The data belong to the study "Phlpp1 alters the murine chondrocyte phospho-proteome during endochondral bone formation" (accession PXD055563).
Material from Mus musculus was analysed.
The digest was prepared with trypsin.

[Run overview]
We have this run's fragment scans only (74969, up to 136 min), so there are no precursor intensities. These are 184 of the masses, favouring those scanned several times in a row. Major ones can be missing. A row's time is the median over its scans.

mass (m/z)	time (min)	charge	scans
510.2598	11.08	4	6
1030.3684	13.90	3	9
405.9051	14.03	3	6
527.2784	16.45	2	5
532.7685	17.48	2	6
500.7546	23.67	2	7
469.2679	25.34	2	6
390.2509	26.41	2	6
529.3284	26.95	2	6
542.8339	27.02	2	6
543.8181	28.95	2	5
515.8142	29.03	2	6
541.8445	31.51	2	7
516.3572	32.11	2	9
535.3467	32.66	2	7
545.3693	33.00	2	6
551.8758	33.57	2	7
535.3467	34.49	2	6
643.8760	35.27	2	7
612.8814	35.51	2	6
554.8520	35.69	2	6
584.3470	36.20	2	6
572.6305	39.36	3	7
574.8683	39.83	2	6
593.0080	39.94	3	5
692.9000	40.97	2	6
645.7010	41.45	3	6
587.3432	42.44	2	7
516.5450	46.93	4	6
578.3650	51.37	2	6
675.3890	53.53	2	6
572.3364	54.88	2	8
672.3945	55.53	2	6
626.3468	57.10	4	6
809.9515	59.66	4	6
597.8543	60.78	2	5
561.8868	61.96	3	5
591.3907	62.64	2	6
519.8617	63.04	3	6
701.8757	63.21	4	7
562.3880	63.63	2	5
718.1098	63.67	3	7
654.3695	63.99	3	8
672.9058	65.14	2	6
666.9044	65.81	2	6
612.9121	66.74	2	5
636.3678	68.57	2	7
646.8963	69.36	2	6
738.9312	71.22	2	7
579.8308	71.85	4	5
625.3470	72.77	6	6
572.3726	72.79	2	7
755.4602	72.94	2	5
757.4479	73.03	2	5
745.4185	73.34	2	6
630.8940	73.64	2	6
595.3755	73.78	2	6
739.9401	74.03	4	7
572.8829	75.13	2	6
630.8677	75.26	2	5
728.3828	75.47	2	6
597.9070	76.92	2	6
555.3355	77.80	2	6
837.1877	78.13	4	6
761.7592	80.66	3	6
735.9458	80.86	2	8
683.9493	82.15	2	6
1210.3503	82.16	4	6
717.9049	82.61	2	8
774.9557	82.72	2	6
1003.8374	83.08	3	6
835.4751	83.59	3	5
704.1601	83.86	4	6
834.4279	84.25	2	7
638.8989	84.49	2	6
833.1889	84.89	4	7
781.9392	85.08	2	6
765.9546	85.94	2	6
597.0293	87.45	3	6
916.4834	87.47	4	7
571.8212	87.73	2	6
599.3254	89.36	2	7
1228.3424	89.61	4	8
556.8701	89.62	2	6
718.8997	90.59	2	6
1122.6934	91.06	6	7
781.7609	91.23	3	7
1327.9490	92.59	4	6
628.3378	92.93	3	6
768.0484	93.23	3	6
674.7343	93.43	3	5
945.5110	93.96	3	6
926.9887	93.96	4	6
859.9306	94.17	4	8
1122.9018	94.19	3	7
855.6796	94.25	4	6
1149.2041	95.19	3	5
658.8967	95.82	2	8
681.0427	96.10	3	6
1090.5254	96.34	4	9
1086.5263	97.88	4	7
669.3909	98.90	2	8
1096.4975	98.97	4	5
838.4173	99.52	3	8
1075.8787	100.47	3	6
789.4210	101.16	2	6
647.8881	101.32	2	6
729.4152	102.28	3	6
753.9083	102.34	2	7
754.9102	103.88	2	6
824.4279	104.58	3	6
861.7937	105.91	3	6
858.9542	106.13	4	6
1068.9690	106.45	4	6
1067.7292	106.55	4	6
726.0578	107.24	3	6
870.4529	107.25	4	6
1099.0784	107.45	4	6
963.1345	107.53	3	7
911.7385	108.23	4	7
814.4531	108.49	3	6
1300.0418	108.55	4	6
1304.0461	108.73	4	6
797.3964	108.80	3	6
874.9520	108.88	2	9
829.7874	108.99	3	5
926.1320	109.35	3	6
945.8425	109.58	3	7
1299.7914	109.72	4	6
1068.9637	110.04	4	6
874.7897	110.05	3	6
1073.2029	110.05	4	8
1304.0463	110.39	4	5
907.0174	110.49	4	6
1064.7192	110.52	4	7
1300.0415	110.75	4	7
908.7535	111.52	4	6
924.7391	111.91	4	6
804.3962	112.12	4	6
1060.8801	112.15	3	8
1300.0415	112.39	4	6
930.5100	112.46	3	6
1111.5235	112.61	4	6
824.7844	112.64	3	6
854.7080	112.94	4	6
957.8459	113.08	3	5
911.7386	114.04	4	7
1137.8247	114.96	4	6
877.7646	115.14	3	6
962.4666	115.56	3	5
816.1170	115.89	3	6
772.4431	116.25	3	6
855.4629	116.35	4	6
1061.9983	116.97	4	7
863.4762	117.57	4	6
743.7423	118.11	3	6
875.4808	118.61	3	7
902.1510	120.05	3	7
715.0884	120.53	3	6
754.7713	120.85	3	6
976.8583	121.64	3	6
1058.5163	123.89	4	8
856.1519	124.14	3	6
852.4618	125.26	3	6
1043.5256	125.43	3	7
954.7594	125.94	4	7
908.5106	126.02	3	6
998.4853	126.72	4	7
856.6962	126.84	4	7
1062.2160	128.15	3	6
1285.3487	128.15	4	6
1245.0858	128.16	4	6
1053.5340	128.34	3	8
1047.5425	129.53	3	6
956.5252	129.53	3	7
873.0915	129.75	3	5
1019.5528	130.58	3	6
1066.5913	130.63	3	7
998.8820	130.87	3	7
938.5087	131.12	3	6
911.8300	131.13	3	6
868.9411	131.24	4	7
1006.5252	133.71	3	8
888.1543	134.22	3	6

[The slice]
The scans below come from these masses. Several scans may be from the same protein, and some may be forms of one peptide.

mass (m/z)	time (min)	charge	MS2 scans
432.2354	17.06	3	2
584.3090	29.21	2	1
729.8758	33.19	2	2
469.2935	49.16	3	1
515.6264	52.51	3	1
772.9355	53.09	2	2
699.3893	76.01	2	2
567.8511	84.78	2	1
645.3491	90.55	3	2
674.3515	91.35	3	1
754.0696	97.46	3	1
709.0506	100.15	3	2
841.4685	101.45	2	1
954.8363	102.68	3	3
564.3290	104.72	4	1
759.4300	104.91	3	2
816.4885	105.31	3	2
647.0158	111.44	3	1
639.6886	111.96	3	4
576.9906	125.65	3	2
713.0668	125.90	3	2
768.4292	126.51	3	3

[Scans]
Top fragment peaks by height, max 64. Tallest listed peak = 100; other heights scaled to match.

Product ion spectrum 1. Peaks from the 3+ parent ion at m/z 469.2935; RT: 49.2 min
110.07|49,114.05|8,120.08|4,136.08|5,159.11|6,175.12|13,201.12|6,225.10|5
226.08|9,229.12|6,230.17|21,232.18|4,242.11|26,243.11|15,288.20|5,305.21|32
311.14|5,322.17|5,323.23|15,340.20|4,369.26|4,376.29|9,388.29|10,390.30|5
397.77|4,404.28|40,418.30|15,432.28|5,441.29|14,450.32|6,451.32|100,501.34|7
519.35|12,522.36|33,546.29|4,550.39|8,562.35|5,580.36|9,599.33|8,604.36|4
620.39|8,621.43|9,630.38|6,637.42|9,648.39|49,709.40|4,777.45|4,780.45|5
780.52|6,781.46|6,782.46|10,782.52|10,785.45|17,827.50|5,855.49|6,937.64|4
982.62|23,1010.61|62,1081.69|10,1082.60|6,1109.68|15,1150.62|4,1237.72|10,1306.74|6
Potential peptides:
1. [TMTpro]-LTEHVAK[TMTpro] | 99%
From: Zinc finger FYVE domain-containing protein (Zfyve9, A2A8R0)
Annotation:
| m/z | ion |
|---|---|
| 451.32 | y1 |
| 522.36 | y2 |
| 621.43 | y3 |
| 418.30 | b1 |
| 519.35 | b2 |
| 648.39 | b3 |
| 785.45 | b4 |
| 501.34 | b2-H2O |
| 630.38 | b3-H2O |
| 390.30 | a1 |
| 620.39 | a3 |
| 110.07 | Imm-H |
| 305.21 | tag ion |

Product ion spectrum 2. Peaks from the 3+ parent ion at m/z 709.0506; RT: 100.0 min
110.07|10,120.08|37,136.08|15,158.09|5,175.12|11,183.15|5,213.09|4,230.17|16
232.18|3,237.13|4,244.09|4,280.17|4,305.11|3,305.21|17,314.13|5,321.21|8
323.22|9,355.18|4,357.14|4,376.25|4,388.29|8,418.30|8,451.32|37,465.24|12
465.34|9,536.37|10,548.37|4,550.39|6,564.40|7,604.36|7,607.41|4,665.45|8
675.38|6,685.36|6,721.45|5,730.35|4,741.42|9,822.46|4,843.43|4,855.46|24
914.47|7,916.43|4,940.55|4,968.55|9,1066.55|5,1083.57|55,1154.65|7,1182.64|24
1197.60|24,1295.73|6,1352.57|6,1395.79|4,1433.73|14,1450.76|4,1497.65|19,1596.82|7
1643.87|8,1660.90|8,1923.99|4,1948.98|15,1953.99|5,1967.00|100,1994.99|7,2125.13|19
Potential peptides:
1. [TMTpro]-C[Carbamidomethyl]PLPRPWALTFSYGR | 99%
From: Fructose-bisphosphate aldolase C (Aldoc, P05063)
Annotation:
| m/z | ion |
|---|---|
| 175.12 | y1 |
| 730.35 | y6 |
| 843.43 | y7 |
| 914.47 | y8 |
| 1197.60 | y10 |
| 1450.76 | y12 |
| 1660.90 | y14 |
| 465.24 | b1 |
| 675.38 | b3 |
| 1395.79 | b9 |
| 822.46 | b11^2 |
| 158.09 | y1-NH3 |
| 1433.73 | y12-NH3 |
| 1643.87 | y14-NH3 |
| 2125.13 | precursor |
| 355.18 | internal PWA |
| 120.08 | Imm-F |
| 136.08 | Imm-Y |
| 305.21 | tag ion |

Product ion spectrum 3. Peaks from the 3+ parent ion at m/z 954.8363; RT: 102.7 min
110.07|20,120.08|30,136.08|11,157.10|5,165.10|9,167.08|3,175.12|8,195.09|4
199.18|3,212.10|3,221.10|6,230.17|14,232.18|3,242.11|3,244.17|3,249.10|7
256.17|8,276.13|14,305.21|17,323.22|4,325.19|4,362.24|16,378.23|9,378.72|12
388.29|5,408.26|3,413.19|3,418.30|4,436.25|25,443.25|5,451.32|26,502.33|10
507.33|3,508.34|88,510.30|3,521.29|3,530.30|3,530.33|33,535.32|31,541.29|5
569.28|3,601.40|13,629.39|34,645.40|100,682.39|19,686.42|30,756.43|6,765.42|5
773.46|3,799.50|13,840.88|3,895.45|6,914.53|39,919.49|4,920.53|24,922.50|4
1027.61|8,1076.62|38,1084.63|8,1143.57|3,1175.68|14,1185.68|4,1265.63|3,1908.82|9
Potential peptides:
1. [TMTpro]-MAIGIDLGTTYSC[Carbamidomethyl]VGVFQHGK[TMTpro] | 90%
From: Heat shock 70 kDa protein 1-like (Hspa1l, P16627)
Annotation:
| m/z | ion |
|---|---|
| 451.32 | y1 |
| 508.34 | y2 |
| 645.40 | y3 |
| 773.46 | y4 |
| 920.53 | y5 |
| 510.30 | y6^2 |
| 1076.62 | y7 |
| 1175.68 | y8 |
| 436.25 | b1 |
| 756.43 | y4-NH3 |
| 378.72 | y4-NH3^2 |
| 530.30 | y7-NH3^2 |
| 408.26 | a1 |
| 157.10 | internal VG |
| 195.09 | internal HG |
| 256.17 | internal VGV |
| 276.13 | internal FQ |
| 413.19 | internal FQH |
| 110.07 | Imm-H |
| 120.08 | Imm-F |
| 136.08 | Imm-Y |
| 305.21 | tag ion |

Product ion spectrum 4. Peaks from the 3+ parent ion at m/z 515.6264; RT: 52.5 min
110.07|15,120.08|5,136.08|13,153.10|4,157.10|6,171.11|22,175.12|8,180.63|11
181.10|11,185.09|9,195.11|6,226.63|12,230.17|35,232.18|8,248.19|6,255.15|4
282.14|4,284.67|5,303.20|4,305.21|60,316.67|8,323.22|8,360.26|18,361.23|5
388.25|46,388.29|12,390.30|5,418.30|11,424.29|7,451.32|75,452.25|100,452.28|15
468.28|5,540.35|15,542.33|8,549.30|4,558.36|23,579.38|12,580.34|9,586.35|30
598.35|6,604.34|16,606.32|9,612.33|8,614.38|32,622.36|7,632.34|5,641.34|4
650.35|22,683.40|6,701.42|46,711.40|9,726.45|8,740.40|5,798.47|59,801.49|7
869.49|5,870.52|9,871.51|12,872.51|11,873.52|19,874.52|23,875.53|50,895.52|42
Potential peptides:
1. [TMTpro]-M[Oxidation]PTPPSYK[TMTpro] | 99%
From: Transketolase (Tkt, P40142)
Annotation:
| m/z | ion |
|---|---|
| 451.32 | y1 |
| 614.38 | y2 |
| 701.42 | y3 |
| 798.47 | y4 |
| 895.52 | y5 |
| 452.25 | b1 |
| 549.30 | b2 |
| 650.35 | b3 |
| 683.40 | y3-H2O |
| 586.35 | b3-CH4SO |
| 632.34 | b3-H2O |
| 622.36 | a3 |
| 282.14 | internal PPS |
| 136.08 | Imm-Y |
| 305.21 | tag ion |

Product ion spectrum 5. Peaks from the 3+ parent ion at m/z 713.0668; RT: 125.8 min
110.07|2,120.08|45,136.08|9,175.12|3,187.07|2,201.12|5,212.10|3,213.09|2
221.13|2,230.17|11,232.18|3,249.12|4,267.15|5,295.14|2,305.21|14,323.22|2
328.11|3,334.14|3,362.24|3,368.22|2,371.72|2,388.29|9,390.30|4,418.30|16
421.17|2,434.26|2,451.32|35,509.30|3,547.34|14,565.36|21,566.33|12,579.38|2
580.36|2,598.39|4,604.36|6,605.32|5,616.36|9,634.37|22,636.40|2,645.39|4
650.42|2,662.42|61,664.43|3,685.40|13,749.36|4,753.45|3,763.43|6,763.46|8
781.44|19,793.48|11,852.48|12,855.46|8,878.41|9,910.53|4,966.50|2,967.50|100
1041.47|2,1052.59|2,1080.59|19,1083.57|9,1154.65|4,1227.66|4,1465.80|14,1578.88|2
Potential peptides:
1. [TMTpro]-LESFADIFFTPNK[TMTpro] | 99%
From: Proline-rich protein 14 (Prr14, Q7TPN9)
Annotation:
| m/z | ion |
|---|---|
| 451.32 | y1 |
| 565.36 | y2 |
| 662.42 | y3 |
| 763.46 | y4 |
| 910.53 | y5 |
| 418.30 | b1 |
| 547.34 | b2 |
| 634.37 | b3 |
| 781.44 | b4 |
| 852.48 | b5 |
| 967.50 | b6 |
| 1080.59 | b7 |
| 1227.66 | b8 |
| 645.39 | y3-NH3 |
| 616.36 | b3-H2O |
| 763.43 | b4-H2O |
| 390.30 | a1 |
| 753.45 | a4 |
| 1052.59 | a7 |
| 187.07 | internal AD |
| 212.10 | internal PN |
| 221.13 | internal FT-CO |
| 249.12 | internal FT |
| 267.15 | internal FF-CO |
| 295.14 | internal FF |
| 334.14 | internal FAD |
| 421.17 | internal SFAD |
| 120.08 | Imm-F |
| 305.21 | tag ion |

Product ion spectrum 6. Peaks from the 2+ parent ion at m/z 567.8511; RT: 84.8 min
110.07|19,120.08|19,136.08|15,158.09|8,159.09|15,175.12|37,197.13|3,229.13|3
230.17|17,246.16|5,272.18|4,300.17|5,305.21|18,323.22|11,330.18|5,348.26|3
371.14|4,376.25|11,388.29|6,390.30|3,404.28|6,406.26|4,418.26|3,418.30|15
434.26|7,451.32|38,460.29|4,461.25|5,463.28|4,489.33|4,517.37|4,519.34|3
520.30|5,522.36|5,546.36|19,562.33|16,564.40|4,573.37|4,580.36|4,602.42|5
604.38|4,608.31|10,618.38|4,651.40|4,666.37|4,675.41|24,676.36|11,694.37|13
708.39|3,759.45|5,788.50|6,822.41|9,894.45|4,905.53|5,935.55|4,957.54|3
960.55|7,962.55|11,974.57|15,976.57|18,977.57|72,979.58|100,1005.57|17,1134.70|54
Potential peptides:
1. [TMTpro]-AWLITAR | 98%
From: Integrator complex subunit 10 (Ints10, Q8K2A7)
Annotation:
| m/z | ion |
|---|---|
| 175.12 | y1 |
| 246.16 | y2 |
| 460.29 | y4 |
| 573.37 | y5 |
| 759.45 | y6 |
| 376.25 | b1 |
| 562.33 | b2 |
| 675.41 | b3 |
| 788.50 | b4 |
| 158.09 | y1-NH3 |
| 229.13 | y2-NH3 |
| 330.18 | y3-NH3 |
| 348.26 | a1 |
| 1134.70 | precursor |
| 159.09 | Imm-W |
| 305.21 | tag ion |

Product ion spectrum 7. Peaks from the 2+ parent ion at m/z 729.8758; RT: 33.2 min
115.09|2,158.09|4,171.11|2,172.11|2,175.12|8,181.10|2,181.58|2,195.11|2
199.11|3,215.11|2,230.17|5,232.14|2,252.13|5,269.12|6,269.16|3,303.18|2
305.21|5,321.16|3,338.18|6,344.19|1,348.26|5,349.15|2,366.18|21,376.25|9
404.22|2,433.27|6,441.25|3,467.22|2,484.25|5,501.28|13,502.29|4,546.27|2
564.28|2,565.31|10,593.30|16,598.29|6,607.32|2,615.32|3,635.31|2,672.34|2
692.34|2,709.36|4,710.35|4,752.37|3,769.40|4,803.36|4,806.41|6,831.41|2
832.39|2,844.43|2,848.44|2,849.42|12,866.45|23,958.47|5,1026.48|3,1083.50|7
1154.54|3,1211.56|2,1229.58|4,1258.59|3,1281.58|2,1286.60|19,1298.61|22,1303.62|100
Potential peptides:
1. [TMTpro]-AGC[Carbamidomethyl]PPGNPTAGR | 99%
From: Tryptophan--tRNA ligase, cytoplasmic (Wars1, P32921)
Annotation:
| m/z | ion |
|---|---|
| 175.12 | y1 |
| 232.14 | y2 |
| 303.18 | y3 |
| 404.22 | y4 |
| 501.28 | y5 |
| 615.32 | y6 |
| 672.34 | y7 |
| 769.40 | y8 |
| 866.45 | y9 |
| 1026.48 | y10 |
| 1083.50 | y11 |
| 376.25 | b1 |
| 433.27 | b2 |
| 593.30 | b3 |
| 844.43 | b6 |
| 958.47 | b7 |
| 158.09 | y1-NH3 |
| 215.11 | y2-NH3 |
| 484.25 | y5-NH3 |
| 598.29 | y6-NH3 |
| 752.37 | y8-NH3 |
| 848.44 | y9-H2O |
| 849.42 | y9-NH3 |
| 348.26 | a1 |
| 565.31 | a3 |
| 252.13 | internal PPG |
| 269.12 | internal PGN |
| 366.18 | internal PPGN |
| 467.22 | internal PGNPT |
| 564.28 | internal PPGNPT |
| 305.21 | tag ion |

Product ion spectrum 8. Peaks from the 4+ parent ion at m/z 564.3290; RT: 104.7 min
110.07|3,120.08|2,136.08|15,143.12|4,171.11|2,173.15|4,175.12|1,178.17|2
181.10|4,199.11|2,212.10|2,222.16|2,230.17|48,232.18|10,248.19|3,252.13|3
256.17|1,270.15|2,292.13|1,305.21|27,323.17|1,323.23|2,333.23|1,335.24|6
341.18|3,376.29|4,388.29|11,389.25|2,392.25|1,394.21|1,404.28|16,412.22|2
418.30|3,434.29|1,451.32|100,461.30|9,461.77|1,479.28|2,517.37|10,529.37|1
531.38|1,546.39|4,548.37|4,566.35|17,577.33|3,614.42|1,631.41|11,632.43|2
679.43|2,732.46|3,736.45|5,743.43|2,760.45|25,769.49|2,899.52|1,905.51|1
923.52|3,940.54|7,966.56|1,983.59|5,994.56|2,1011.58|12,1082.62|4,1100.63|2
Potential peptides:
1. [TMTpro]-VINEPTAAALAYGLDK[TMTpro] | 99%
From: Stress-70 protein, mitochondrial (Hspa9, P38647)
Annotation:
| m/z | ion |
|---|---|
| 451.32 | y1 |
| 566.35 | y2 |
| 679.43 | y3 |
| 736.45 | y4 |
| 899.52 | y5 |
| 404.28 | b1 |
| 517.37 | b2 |
| 631.41 | b3 |
| 760.45 | b4 |
| 1100.63 | b8 |
| 434.29 | y1-NH3 |
| 743.43 | b4-NH3 |
| 940.54 | b6-H2O |
| 1011.58 | b7-H2O |
| 1082.62 | b8-H2O |
| 376.29 | a1 |
| 732.46 | a4 |
| 143.12 | internal GL-CO |
| 171.11 | internal GL |
| 181.10 | internal PT-H2O |
| 199.11 | internal PT |
| 252.13 | internal PTA-H2O |
| 256.17 | internal AAL |
| 270.15 | internal PTA |
| 292.13 | internal AYG |
| 341.18 | internal PTAA |
| 412.22 | internal PTAAA |
| 136.08 | Imm-Y |
| 305.21 | tag ion |

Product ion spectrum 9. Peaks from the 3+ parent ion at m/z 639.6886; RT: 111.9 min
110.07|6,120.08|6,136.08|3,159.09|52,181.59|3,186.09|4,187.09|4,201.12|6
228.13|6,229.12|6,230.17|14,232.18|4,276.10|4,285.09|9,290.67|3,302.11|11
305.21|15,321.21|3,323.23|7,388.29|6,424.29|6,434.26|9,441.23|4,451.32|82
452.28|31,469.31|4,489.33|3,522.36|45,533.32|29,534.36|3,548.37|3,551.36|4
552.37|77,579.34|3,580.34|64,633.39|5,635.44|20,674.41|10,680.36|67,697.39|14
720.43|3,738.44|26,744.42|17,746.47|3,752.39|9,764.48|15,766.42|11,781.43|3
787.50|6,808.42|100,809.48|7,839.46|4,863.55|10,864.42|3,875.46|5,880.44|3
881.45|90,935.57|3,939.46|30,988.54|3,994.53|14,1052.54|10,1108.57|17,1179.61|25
Potential peptides:
1. [TMTpro]-FQWDLNAWTK[TMTpro] | 99%
From: Transcription intermediary factor 1-beta (Trim28, Q62318)
Annotation:
| m/z | ion |
|---|---|
| 451.32 | y1 |
| 552.37 | y2 |
| 738.44 | y3 |
| 809.48 | y4 |
| 452.28 | b1 |
| 580.34 | b2 |
| 766.42 | b3 |
| 881.45 | b4 |
| 994.53 | b5 |
| 1108.57 | b6 |
| 1179.61 | b7 |
| 534.36 | y2-H2O |
| 720.43 | y3-H2O |
| 864.42 | b4-NH3 |
| 424.29 | a1 |
| 186.09 | internal NA |
| 201.12 | internal DL-CO |
| 228.13 | internal LN |
| 229.12 | internal DL |
| 302.11 | internal WD |
| 120.08 | Imm-F |
| 159.09 | Imm-W |
| 305.21 | tag ion |
Likely interfering peptide: [TMTpro]-EVM[Oxidation]QMLVELAK[TMTpro], 3+, precursor 639.03. Ions: y2 522.36, b2 533.32, y3 635.44, b3 680.36, y4 764.48, b4 808.42, y5 863.55, b5 939.46, b6 1052.54

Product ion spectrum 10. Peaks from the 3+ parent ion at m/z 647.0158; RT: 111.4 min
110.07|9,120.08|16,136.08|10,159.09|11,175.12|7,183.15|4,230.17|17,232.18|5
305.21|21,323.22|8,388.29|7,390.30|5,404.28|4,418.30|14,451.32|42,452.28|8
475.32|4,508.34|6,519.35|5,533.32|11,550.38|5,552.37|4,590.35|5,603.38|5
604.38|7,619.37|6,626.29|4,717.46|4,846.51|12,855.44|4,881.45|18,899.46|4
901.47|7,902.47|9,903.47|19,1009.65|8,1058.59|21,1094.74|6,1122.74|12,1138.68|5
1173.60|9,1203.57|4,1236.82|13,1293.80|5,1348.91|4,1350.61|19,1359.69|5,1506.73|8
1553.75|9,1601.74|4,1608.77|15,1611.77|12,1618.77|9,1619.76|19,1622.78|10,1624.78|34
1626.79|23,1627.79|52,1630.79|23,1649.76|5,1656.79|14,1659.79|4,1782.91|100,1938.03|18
Potential peptides: not identified

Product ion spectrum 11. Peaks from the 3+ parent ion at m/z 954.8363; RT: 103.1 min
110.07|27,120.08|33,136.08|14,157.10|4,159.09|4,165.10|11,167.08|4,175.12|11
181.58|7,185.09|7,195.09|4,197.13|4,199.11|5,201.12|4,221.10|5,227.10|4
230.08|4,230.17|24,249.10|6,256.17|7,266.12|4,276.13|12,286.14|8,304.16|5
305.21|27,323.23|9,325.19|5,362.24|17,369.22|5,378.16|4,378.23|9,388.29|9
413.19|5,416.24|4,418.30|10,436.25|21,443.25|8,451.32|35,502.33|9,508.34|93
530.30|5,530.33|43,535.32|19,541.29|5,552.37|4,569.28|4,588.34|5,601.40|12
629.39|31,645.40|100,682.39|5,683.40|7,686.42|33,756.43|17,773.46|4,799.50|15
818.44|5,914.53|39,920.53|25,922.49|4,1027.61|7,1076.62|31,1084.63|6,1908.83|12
Same precursor as scan 3 and at about the same time. Recurring here: that scan's b1, y1, y2, y3, y4, y5 and y7.
Potential peptides:
1. [TMTpro]-MAIGIDLGTTYSC[Carbamidomethyl]VGVFQHGK[TMTpro] | 90%
From: Heat shock 70 kDa protein 1-like (Hspa1l, P16627)
Annotation:
| m/z | ion |
|---|---|
| 451.32 | y1 |
| 508.34 | y2 |
| 645.40 | y3 |
| 773.46 | y4 |
| 920.53 | y5 |
| 1076.62 | y7 |
| 588.34 | y8^2 |
| 436.25 | b1 |
| 756.43 | y4-NH3 |
| 530.30 | y7-NH3^2 |
| 157.10 | internal VG |
| 195.09 | internal HG |
| 256.17 | internal VGV |
| 266.12 | internal QH |
| 276.13 | internal FQ |
| 286.14 | internal GID |
| 304.16 | internal GVF |
| 413.19 | internal FQH |
| 110.07 | Imm-H |
| 120.08 | Imm-F |
| 136.08 | Imm-Y |
| 305.21 | tag ion |

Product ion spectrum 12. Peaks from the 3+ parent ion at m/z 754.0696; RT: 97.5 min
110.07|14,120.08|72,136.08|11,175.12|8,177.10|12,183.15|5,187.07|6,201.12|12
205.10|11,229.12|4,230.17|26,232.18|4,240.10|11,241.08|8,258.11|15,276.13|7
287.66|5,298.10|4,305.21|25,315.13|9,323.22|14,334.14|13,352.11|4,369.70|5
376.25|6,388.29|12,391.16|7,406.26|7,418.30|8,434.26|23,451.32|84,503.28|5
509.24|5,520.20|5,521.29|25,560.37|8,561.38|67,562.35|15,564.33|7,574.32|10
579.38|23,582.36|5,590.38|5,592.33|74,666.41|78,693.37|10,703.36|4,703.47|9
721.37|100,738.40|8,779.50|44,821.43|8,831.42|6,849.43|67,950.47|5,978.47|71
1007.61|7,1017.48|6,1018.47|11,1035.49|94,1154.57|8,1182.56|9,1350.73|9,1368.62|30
Potential peptides:
1. [TMTpro]-ESAEQEGFADILSQK[TMTpro] | 99%
From: Endoplasmic reticulum mannosyl-oligosaccharide 1,2-alpha-mannosidase (Man1b1, A2AJ15)
Annotation:
| m/z | ion |
|---|---|
| 451.32 | y1 |
| 579.38 | y2 |
| 666.41 | y3 |
| 779.50 | y4 |
| 1007.61 | y6 |
| 434.26 | b1 |
| 521.29 | b2 |
| 592.33 | b3 |
| 721.37 | b4 |
| 849.43 | b5 |
| 978.47 | b6 |
| 1035.49 | b7 |
| 1182.56 | b8 |
| 1368.62 | b10 |
| 562.35 | y2-NH3 |
| 503.28 | b2-H2O |
| 574.32 | b3-H2O |
| 703.36 | b4-H2O |
| 831.42 | b5-H2O |
| 1017.48 | b7-H2O |
| 1018.47 | b7-NH3 |
| 406.26 | a1 |
| 564.33 | a3 |
| 693.37 | a4 |
| 821.43 | a5 |
| 950.47 | a6 |
| 1154.57 | a8 |
| 177.10 | internal GF-CO |
| 187.07 | internal EG |
| 201.12 | internal LS |
| 205.10 | internal GF |
| 229.12 | internal DI |
| 240.10 | internal EQ-H2O |
| 258.11 | internal EQ |
| 276.13 | internal GFA |
| 315.13 | internal QEG |
| 334.14 | internal EGF |
| 391.16 | internal GFAD |
| 120.08 | Imm-F |
| 305.21 | tag ion |

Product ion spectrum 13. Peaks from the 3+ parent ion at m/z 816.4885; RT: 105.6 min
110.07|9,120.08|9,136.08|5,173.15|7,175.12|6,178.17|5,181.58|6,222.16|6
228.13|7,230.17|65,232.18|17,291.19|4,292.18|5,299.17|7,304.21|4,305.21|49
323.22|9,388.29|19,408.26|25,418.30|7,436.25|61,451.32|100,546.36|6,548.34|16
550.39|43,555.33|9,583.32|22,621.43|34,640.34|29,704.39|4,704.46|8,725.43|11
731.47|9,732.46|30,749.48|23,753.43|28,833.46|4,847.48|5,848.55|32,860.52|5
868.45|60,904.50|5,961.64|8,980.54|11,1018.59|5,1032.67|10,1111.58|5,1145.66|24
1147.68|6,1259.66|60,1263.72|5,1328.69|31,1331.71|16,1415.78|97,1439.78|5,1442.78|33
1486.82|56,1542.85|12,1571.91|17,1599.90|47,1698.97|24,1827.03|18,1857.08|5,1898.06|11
Potential peptides:
1. [TMTpro]-MFGIDK[TMTpro]DAIVQAVK[TMTpro] | 99%
From: Transketolase (Tkt, P40142)
Annotation:
| m/z | ion |
|---|---|
| 451.32 | y1 |
| 550.39 | y2 |
| 621.43 | y3 |
| 749.48 | y4 |
| 848.55 | y5 |
| 961.64 | y6 |
| 1032.67 | y7 |
| 436.25 | b1 |
| 583.32 | b2 |
| 640.34 | b3 |
| 753.43 | b4 |
| 868.45 | b5 |
| 1415.78 | b7 |
| 1486.82 | b8 |
| 1599.90 | b9 |
| 1698.97 | b10 |
| 1827.03 | b11 |
| 1898.06 | b12 |
| 731.47 | y4-H2O |
| 732.46 | y4-NH3 |
| 408.26 | a1 |
| 555.33 | a2 |
| 725.43 | a4 |
| 1571.91 | a9 |
| 228.13 | internal VQ |
| 299.17 | internal VQA |
| 548.34 | internal DK[TMTpro] |
| 120.08 | Imm-F |
| 305.21 | tag ion |

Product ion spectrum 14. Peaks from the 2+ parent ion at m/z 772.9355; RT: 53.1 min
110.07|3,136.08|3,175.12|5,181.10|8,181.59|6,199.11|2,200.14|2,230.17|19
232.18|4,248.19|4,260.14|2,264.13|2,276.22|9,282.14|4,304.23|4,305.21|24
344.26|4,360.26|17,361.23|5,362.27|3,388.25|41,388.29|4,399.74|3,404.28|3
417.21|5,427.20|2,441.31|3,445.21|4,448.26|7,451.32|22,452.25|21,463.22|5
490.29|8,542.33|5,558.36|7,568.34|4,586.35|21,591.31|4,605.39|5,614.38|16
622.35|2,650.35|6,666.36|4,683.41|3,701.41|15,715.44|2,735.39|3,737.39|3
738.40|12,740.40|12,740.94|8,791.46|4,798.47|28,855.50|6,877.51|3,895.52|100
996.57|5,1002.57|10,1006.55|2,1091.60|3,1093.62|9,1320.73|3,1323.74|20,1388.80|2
The same neutral mass as scan 4, at another charge. The peaks in common include that scan's b1, b3, y1, y2, y3, y4 and y5.
Potential peptides:
1. [TMTpro]-M[Oxidation]PTPPSYK[TMTpro] | 99%
From: Transketolase (Tkt, P40142)
Annotation:
| m/z | ion |
|---|---|
| 451.32 | y1 |
| 614.38 | y2 |
| 701.41 | y3 |
| 798.47 | y4 |
| 399.74 | y4^2 |
| 895.52 | y5 |
| 448.26 | y5^2 |
| 996.57 | y6 |
| 1093.62 | y7 |
| 452.25 | b1 |
| 650.35 | b3 |
| 683.41 | y3-H2O |
| 877.51 | y5-H2O |
| 586.35 | b3-CH4SO |
| 622.35 | a3 |
| 740.94 | precursor-CH4SO^2 |
| 181.10 | internal PT-H2O |
| 199.11 | internal PT |
| 264.13 | internal PPS-H2O |
| 282.14 | internal PPS |
| 445.21 | internal PPSY |
| 136.08 | Imm-Y |
| 305.21 | tag ion |

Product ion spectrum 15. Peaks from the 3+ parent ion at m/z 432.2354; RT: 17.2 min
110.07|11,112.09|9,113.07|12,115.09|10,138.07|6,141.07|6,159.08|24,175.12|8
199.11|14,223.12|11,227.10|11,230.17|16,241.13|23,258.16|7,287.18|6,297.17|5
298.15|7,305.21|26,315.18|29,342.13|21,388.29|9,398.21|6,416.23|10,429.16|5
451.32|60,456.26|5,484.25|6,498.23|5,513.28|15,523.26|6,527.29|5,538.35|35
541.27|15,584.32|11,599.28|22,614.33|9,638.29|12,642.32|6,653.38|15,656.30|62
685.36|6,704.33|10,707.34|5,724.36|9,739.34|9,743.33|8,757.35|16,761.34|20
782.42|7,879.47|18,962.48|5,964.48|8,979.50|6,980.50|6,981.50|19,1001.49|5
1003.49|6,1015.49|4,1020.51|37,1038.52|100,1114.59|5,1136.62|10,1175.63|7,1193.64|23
Potential peptides:
1. TGTRPEDSK[TMTpro] | 95%
From: Nucleoporin p58/p45 (Nup58, Q8R332)
Annotation:
| m/z | ion |
|---|---|
| 451.32 | y1 |
| 538.35 | y2 |
| 653.38 | y3 |
| 782.42 | y4 |
| 879.47 | y5 |
| 1136.62 | y7 |
| 1193.64 | y8 |
| 159.08 | b2 |
| 416.23 | b4 |
| 513.28 | b5 |
| 642.32 | b6 |
| 757.35 | b7 |
| 1175.63 | y8-H2O |
| 141.07 | b2-H2O |
| 398.21 | b4-H2O |
| 739.34 | b7-H2O |
| 614.33 | a6 |
| 297.17 | internal GTR-H2O |
| 315.18 | internal GTR |
| 342.13 | internal PED |
| 429.16 | internal PEDS |
| 484.25 | internal TRPE |
| 498.23 | internal RPED |
| 112.09 | Imm-R-NH3 |
| 305.21 | tag ion |

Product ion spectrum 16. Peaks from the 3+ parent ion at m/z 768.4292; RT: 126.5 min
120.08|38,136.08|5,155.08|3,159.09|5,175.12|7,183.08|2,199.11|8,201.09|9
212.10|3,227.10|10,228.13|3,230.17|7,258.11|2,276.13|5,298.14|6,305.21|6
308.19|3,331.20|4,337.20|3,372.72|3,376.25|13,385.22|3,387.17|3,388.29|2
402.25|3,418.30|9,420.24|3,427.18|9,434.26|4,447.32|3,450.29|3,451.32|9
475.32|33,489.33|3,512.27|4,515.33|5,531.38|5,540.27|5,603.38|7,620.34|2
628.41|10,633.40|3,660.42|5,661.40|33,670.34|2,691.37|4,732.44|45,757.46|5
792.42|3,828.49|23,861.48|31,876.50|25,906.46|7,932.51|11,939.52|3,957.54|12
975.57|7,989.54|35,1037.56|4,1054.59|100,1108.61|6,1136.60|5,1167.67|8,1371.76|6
Potential peptides:
1. [TMTpro]-AVWAEAGFLPEAELLNLR | 99%
From: Transketolase (Tkt, P40142)
Annotation:
| m/z | ion |
|---|---|
| 175.12 | y1 |
| 402.25 | y3 |
| 515.33 | y4 |
| 628.41 | y5 |
| 757.46 | y6 |
| 828.49 | y7 |
| 957.54 | y8 |
| 1054.59 | y9 |
| 1167.67 | y10 |
| 1371.76 | y12 |
| 376.25 | b1 |
| 475.32 | b2 |
| 661.40 | b3 |
| 732.44 | b4 |
| 861.48 | b5 |
| 932.51 | b6 |
| 989.54 | b7 |
| 1136.60 | b8 |
| 385.22 | y3-NH3 |
| 939.52 | y8-H2O |
| 1037.56 | y9-NH3 |
| 906.46 | y16-NH3^2 |
| 447.32 | a2 |
| 633.40 | a3 |
| 1108.61 | a8 |
| 183.08 | internal AE-H2O |
| 199.11 | internal PE-CO |
| 201.09 | internal AE |
| 227.10 | internal PE |
| 228.13 | internal LN |
| 258.11 | internal EAG |
| 276.13 | internal AGF |
| 298.14 | internal PEA |
| 387.17 | internal WAE |
| 427.18 | internal PEAE |
| 540.27 | internal PEAEL |
| 120.08 | Imm-F |
| 159.09 | Imm-W |
| 305.21 | tag ion |

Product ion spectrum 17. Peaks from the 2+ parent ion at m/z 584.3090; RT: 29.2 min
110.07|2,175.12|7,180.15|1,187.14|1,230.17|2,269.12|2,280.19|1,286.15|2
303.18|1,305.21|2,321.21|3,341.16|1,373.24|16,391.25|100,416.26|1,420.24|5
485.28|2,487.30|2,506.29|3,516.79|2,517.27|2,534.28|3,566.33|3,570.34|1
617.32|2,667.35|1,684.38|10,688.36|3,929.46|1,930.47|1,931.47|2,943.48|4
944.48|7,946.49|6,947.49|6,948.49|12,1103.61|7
Potential peptides:
1. [TMTpro]-DNM[Oxidation]ALQR | 90%
From: Stress-70 protein, mitochondrial (Hspa9, P38647)
Annotation:
| m/z | ion |
|---|---|
| 175.12 | y1 |
| 303.18 | y2 |
| 416.26 | y3 |
| 487.30 | y4 |
| 420.24 | b1 |
| 534.28 | b2 |
| 286.15 | y2-NH3 |
| 570.34 | y5-CH4SO |
| 684.38 | y6-CH4SO |
| 617.32 | b3-CH4SO |
| 688.36 | b4-CH4SO |
| 506.29 | a2 |
| 305.21 | tag ion |

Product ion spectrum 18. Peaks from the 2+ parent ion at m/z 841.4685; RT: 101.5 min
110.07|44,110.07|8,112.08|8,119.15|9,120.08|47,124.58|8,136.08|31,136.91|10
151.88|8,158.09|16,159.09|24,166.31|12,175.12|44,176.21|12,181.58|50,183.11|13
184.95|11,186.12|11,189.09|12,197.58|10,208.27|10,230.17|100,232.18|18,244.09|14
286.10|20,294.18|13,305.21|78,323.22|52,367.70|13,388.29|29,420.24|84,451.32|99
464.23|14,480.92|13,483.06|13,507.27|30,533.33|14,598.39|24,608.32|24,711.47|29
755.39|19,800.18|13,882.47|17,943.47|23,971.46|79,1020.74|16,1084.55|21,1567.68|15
Potential peptides:
1. [TMTpro]-N[Deamidated]STFSELFK[TMTpro] | 99%
From: Transketolase (Tkt, P40142)
Annotation:
| m/z | ion |
|---|---|
| 451.32 | y1 |
| 598.39 | y2 |
| 711.47 | y3 |
| 420.24 | b1 |
| 507.27 | b2 |
| 608.32 | b3 |
| 755.39 | b4 |
| 971.46 | b6 |
| 1084.55 | b7 |
| 943.47 | a6 |
| 120.08 | Imm-F |
| 305.21 | tag ion |

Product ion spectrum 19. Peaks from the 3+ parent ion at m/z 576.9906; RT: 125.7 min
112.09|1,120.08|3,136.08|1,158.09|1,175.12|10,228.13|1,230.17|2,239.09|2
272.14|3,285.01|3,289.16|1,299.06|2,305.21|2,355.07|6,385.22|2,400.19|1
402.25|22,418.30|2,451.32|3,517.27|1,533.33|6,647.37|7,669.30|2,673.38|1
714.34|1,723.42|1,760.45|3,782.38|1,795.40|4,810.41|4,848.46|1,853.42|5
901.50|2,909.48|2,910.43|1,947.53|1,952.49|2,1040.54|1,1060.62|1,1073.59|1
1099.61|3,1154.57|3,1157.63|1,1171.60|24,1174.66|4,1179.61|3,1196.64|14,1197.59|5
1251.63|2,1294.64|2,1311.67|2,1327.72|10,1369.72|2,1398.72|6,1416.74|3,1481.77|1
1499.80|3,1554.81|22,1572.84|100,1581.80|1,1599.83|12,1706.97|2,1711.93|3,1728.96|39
Potential peptides:
1. [TMTpro]-LDNLVAIFDINR plus a sodium ion in place of a proton (+21.982 Da), site not determined | 90%
From: Transketolase (Tkt, P40142)
Annotation:
| m/z | ion |
|---|---|
| 175.12 | y1 |
| 289.16 | y2 |
| 402.25 | y3 |
| 517.27 | y4 |
| 848.46 | y7 |
| 947.53 | y8 |
| 1060.62 | y9 |
| 1174.66 | y10 |
| 1311.67 | y11 |
| 418.30 | b1 |
| 1327.72 | b9 |
| 158.09 | y1-NH3 |
| 272.14 | y2-NH3 |
| 385.22 | y3-NH3 |
| 1157.63 | y10-NH3 |
| 1294.64 | y11-NH3 |
| 1728.96 | precursor |
| 112.09 | Imm-R-NH3 |
| 120.08 | Imm-F |
| 305.21 | tag ion |

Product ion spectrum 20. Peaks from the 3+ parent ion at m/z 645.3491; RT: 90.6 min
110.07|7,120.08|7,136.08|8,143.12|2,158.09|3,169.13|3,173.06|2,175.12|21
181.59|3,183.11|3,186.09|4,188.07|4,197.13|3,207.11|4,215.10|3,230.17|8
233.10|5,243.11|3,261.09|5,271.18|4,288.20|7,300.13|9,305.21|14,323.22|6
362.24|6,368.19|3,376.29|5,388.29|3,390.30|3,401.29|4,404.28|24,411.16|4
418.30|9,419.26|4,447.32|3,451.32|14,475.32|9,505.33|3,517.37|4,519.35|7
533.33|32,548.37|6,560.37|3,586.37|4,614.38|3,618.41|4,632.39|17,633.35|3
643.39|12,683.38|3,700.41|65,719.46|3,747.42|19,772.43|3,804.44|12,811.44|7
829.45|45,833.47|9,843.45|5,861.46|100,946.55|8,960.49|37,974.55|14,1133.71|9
Potential peptides:
1. [TMTpro]-VEVDGGIMEGGGQILR | 99%
From: RNA 3'-terminal phosphate cyclase (RtcA, Q9D7H3)
Annotation:
| m/z | ion |
|---|---|
| 175.12 | y1 |
| 288.20 | y2 |
| 401.29 | y3 |
| 586.37 | y5 |
| 643.39 | y6 |
| 700.41 | y7 |
| 829.45 | y8 |
| 960.49 | y9 |
| 404.28 | b1 |
| 533.33 | b2 |
| 632.39 | b3 |
| 747.42 | b4 |
| 804.44 | b5 |
| 861.46 | b6 |
| 974.55 | b7 |
| 158.09 | y1-NH3 |
| 271.18 | y2-NH3 |
| 683.38 | y7-NH3 |
| 811.44 | y8-H2O |
| 614.38 | b3-H2O |
| 843.45 | b6-H2O |
| 376.29 | a1 |
| 505.33 | a2 |
| 833.47 | a6 |
| 946.55 | a7 |
| 173.06 | internal DG |
| 186.09 | internal GQ |
| 215.10 | internal VD |
| 233.10 | internal ME-CO |
| 243.11 | internal GGQ |
| 261.09 | internal ME |
| 300.13 | internal GGGQ |
| 305.21 | tag ion |

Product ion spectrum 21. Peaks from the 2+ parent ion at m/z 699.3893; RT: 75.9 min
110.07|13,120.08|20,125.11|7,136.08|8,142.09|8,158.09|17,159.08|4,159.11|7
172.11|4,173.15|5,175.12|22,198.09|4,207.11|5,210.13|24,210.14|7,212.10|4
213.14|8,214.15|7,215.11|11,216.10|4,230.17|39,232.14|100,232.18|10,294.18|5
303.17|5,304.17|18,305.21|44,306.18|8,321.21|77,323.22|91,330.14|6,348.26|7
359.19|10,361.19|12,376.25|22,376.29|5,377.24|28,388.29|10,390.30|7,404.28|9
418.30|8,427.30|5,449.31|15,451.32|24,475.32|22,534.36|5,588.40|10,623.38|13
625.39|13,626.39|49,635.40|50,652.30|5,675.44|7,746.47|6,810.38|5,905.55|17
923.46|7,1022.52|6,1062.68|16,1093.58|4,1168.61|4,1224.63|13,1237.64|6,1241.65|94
Potential peptides:
1. [TMTpro]-AVVTAATMSSR | 65%
From: Metabotropic glutamate receptor 7 (Grm7, Q68ED2), if the peptide is right
Annotation:
| m/z | ion |
|---|---|
| 175.12 | y1 |
| 652.30 | y6 |
| 923.46 | y9 |
| 1022.52 | y10 |
| 376.25 | b1 |
| 475.32 | b2 |
| 675.44 | b4 |
| 746.47 | b5 |
| 158.09 | y1-NH3 |
| 348.26 | a1 |
| 305.21 | tag ion |

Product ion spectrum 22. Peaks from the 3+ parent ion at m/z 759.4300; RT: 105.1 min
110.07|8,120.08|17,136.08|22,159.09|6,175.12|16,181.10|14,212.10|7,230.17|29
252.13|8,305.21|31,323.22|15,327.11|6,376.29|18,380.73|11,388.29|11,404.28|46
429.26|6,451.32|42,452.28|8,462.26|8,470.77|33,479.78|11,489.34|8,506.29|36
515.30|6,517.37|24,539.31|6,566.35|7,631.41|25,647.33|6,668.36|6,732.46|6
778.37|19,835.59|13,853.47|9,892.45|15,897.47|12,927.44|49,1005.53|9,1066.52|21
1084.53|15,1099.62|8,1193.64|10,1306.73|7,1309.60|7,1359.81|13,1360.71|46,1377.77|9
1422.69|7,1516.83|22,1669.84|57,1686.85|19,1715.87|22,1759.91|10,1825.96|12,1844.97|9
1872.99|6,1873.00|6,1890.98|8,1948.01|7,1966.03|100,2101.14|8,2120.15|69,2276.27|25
Potential peptides: none found

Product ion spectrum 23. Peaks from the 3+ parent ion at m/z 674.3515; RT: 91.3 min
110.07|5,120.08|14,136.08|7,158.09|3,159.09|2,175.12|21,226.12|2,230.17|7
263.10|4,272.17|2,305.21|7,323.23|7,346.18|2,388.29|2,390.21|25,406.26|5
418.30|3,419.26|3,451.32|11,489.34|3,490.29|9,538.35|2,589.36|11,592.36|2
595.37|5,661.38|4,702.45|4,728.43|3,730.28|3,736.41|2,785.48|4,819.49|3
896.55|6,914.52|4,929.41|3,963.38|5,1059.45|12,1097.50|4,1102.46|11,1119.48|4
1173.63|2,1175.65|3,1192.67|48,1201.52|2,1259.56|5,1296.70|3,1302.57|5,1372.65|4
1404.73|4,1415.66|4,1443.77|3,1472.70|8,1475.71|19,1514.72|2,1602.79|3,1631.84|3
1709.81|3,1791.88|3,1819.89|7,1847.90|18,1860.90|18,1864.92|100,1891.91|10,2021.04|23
Potential peptides:
1. [TMTpro]-NAVITVPAYFNDSQR with a sodium ion in place of a proton (+21.982 Da); the site is not settled | 90%
From: Stress-70 protein, mitochondrial (Hspa9, P38647) (or a close relative)
Annotation:
| m/z | ion |
|---|---|
| 175.12 | y1 |
| 390.21 | y3 |
| 1119.48 | y9 |
| 1602.79 | y14 |
| 419.26 | b1 |
| 490.29 | b2 |
| 589.36 | b3 |
| 702.45 | b4 |
| 1631.84 | b12 |
| 158.09 | y1-NH3 |
| 1102.46 | y9-NH3 |
| 1201.52 | y10-NH3 |
| 1302.57 | y11-NH3 |
| 1415.66 | y12-NH3 |
| 1514.72 | y13-NH3 |
| 785.48 | b5-H2O |
| 2021.04 | precursor |
| 730.28 | internal PAYFND[Cation:Na] |
| 120.08 | Imm-F |
| 136.08 | Imm-Y |
| 305.21 | tag ion |

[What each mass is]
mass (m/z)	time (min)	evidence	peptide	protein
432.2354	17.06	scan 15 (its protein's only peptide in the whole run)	TGTRPEDSK[TMTpro]	Nup58 (rests on one peptide)
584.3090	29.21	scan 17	[TMTpro]-DNM[Oxidation]ALQR	Hspa9
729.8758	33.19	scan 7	[TMTpro]-AGC[Carbamidomethyl]PPGNPTAGR	Wars1
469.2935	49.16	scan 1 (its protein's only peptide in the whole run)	[TMTpro]-LTEHVAK[TMTpro]	Zfyve9 (rests on one peptide)
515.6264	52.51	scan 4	[TMTpro]-M[Oxidation]PTPPSYK[TMTpro]	Tkt
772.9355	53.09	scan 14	[TMTpro]-M[Oxidation]PTPPSYK[TMTpro]	Tkt
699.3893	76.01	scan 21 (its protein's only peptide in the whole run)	[TMTpro]-AVVTAATMSSR (uncertain)	Grm7, if the peptide is right (rests on one peptide)
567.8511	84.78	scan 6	[TMTpro]-AWLITAR	Ints10
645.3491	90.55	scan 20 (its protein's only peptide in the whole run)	[TMTpro]-VEVDGGIMEGGGQILR	RtcA (rests on one peptide)
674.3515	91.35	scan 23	[TMTpro]-NAVITVPAYFNDSQR with a sodium ion in place of a proton (+21.982 Da) (unlocalised)	Hspa9 (or a close relative)
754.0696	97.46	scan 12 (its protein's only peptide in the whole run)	[TMTpro]-ESAEQEGFADILSQK[TMTpro]	Man1b1 (rests on one peptide)
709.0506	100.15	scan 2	[TMTpro]-C[Carbamidomethyl]PLPRPWALTFSYGR	Aldoc
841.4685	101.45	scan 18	[TMTpro]-N[Deamidated]STFSELFK[TMTpro]	Tkt
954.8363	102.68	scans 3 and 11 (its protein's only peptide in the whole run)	[TMTpro]-MAIGIDLGTTYSC[Carbamidomethyl]VGVFQHGK[TMTpro]	Hspa1l (rests on one peptide)
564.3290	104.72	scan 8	[TMTpro]-VINEPTAAALAYGLDK[TMTpro]	Hspa9
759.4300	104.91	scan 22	unknown	-
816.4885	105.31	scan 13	[TMTpro]-MFGIDK[TMTpro]DAIVQAVK[TMTpro]	Tkt
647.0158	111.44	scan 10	unknown	-
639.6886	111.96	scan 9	[TMTpro]-FQWDLNAWTK[TMTpro]	Trim28
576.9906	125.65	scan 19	[TMTpro]-LDNLVAIFDINR, carrying a sodium ion in place of a proton (+21.982 Da) at an undetermined site	Tkt
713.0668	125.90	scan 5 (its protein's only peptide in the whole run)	[TMTpro]-LESFADIFFTPNK[TMTpro]	Prr14 (rests on one peptide)
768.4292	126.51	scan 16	[TMTpro]-AVWAEAGFLPEAELLNLR	Tkt

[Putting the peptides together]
- Scans 4, 13, 14, 16, 18 and 19: 5 peptides of Transketolase (Tkt, P40142). These scans cover residues 84-101, 175-186, 303-310, 344-352 and 604-617 of its 623 residues.
- Scans 8, 17 and 23: 3 peptides of Stress-70 protein, mitochondrial (Hspa9, P38647). These scans cover residues 188-202, 219-234 and 301-307 of its 679 residues. 1 of the peptides could also come from a close relative.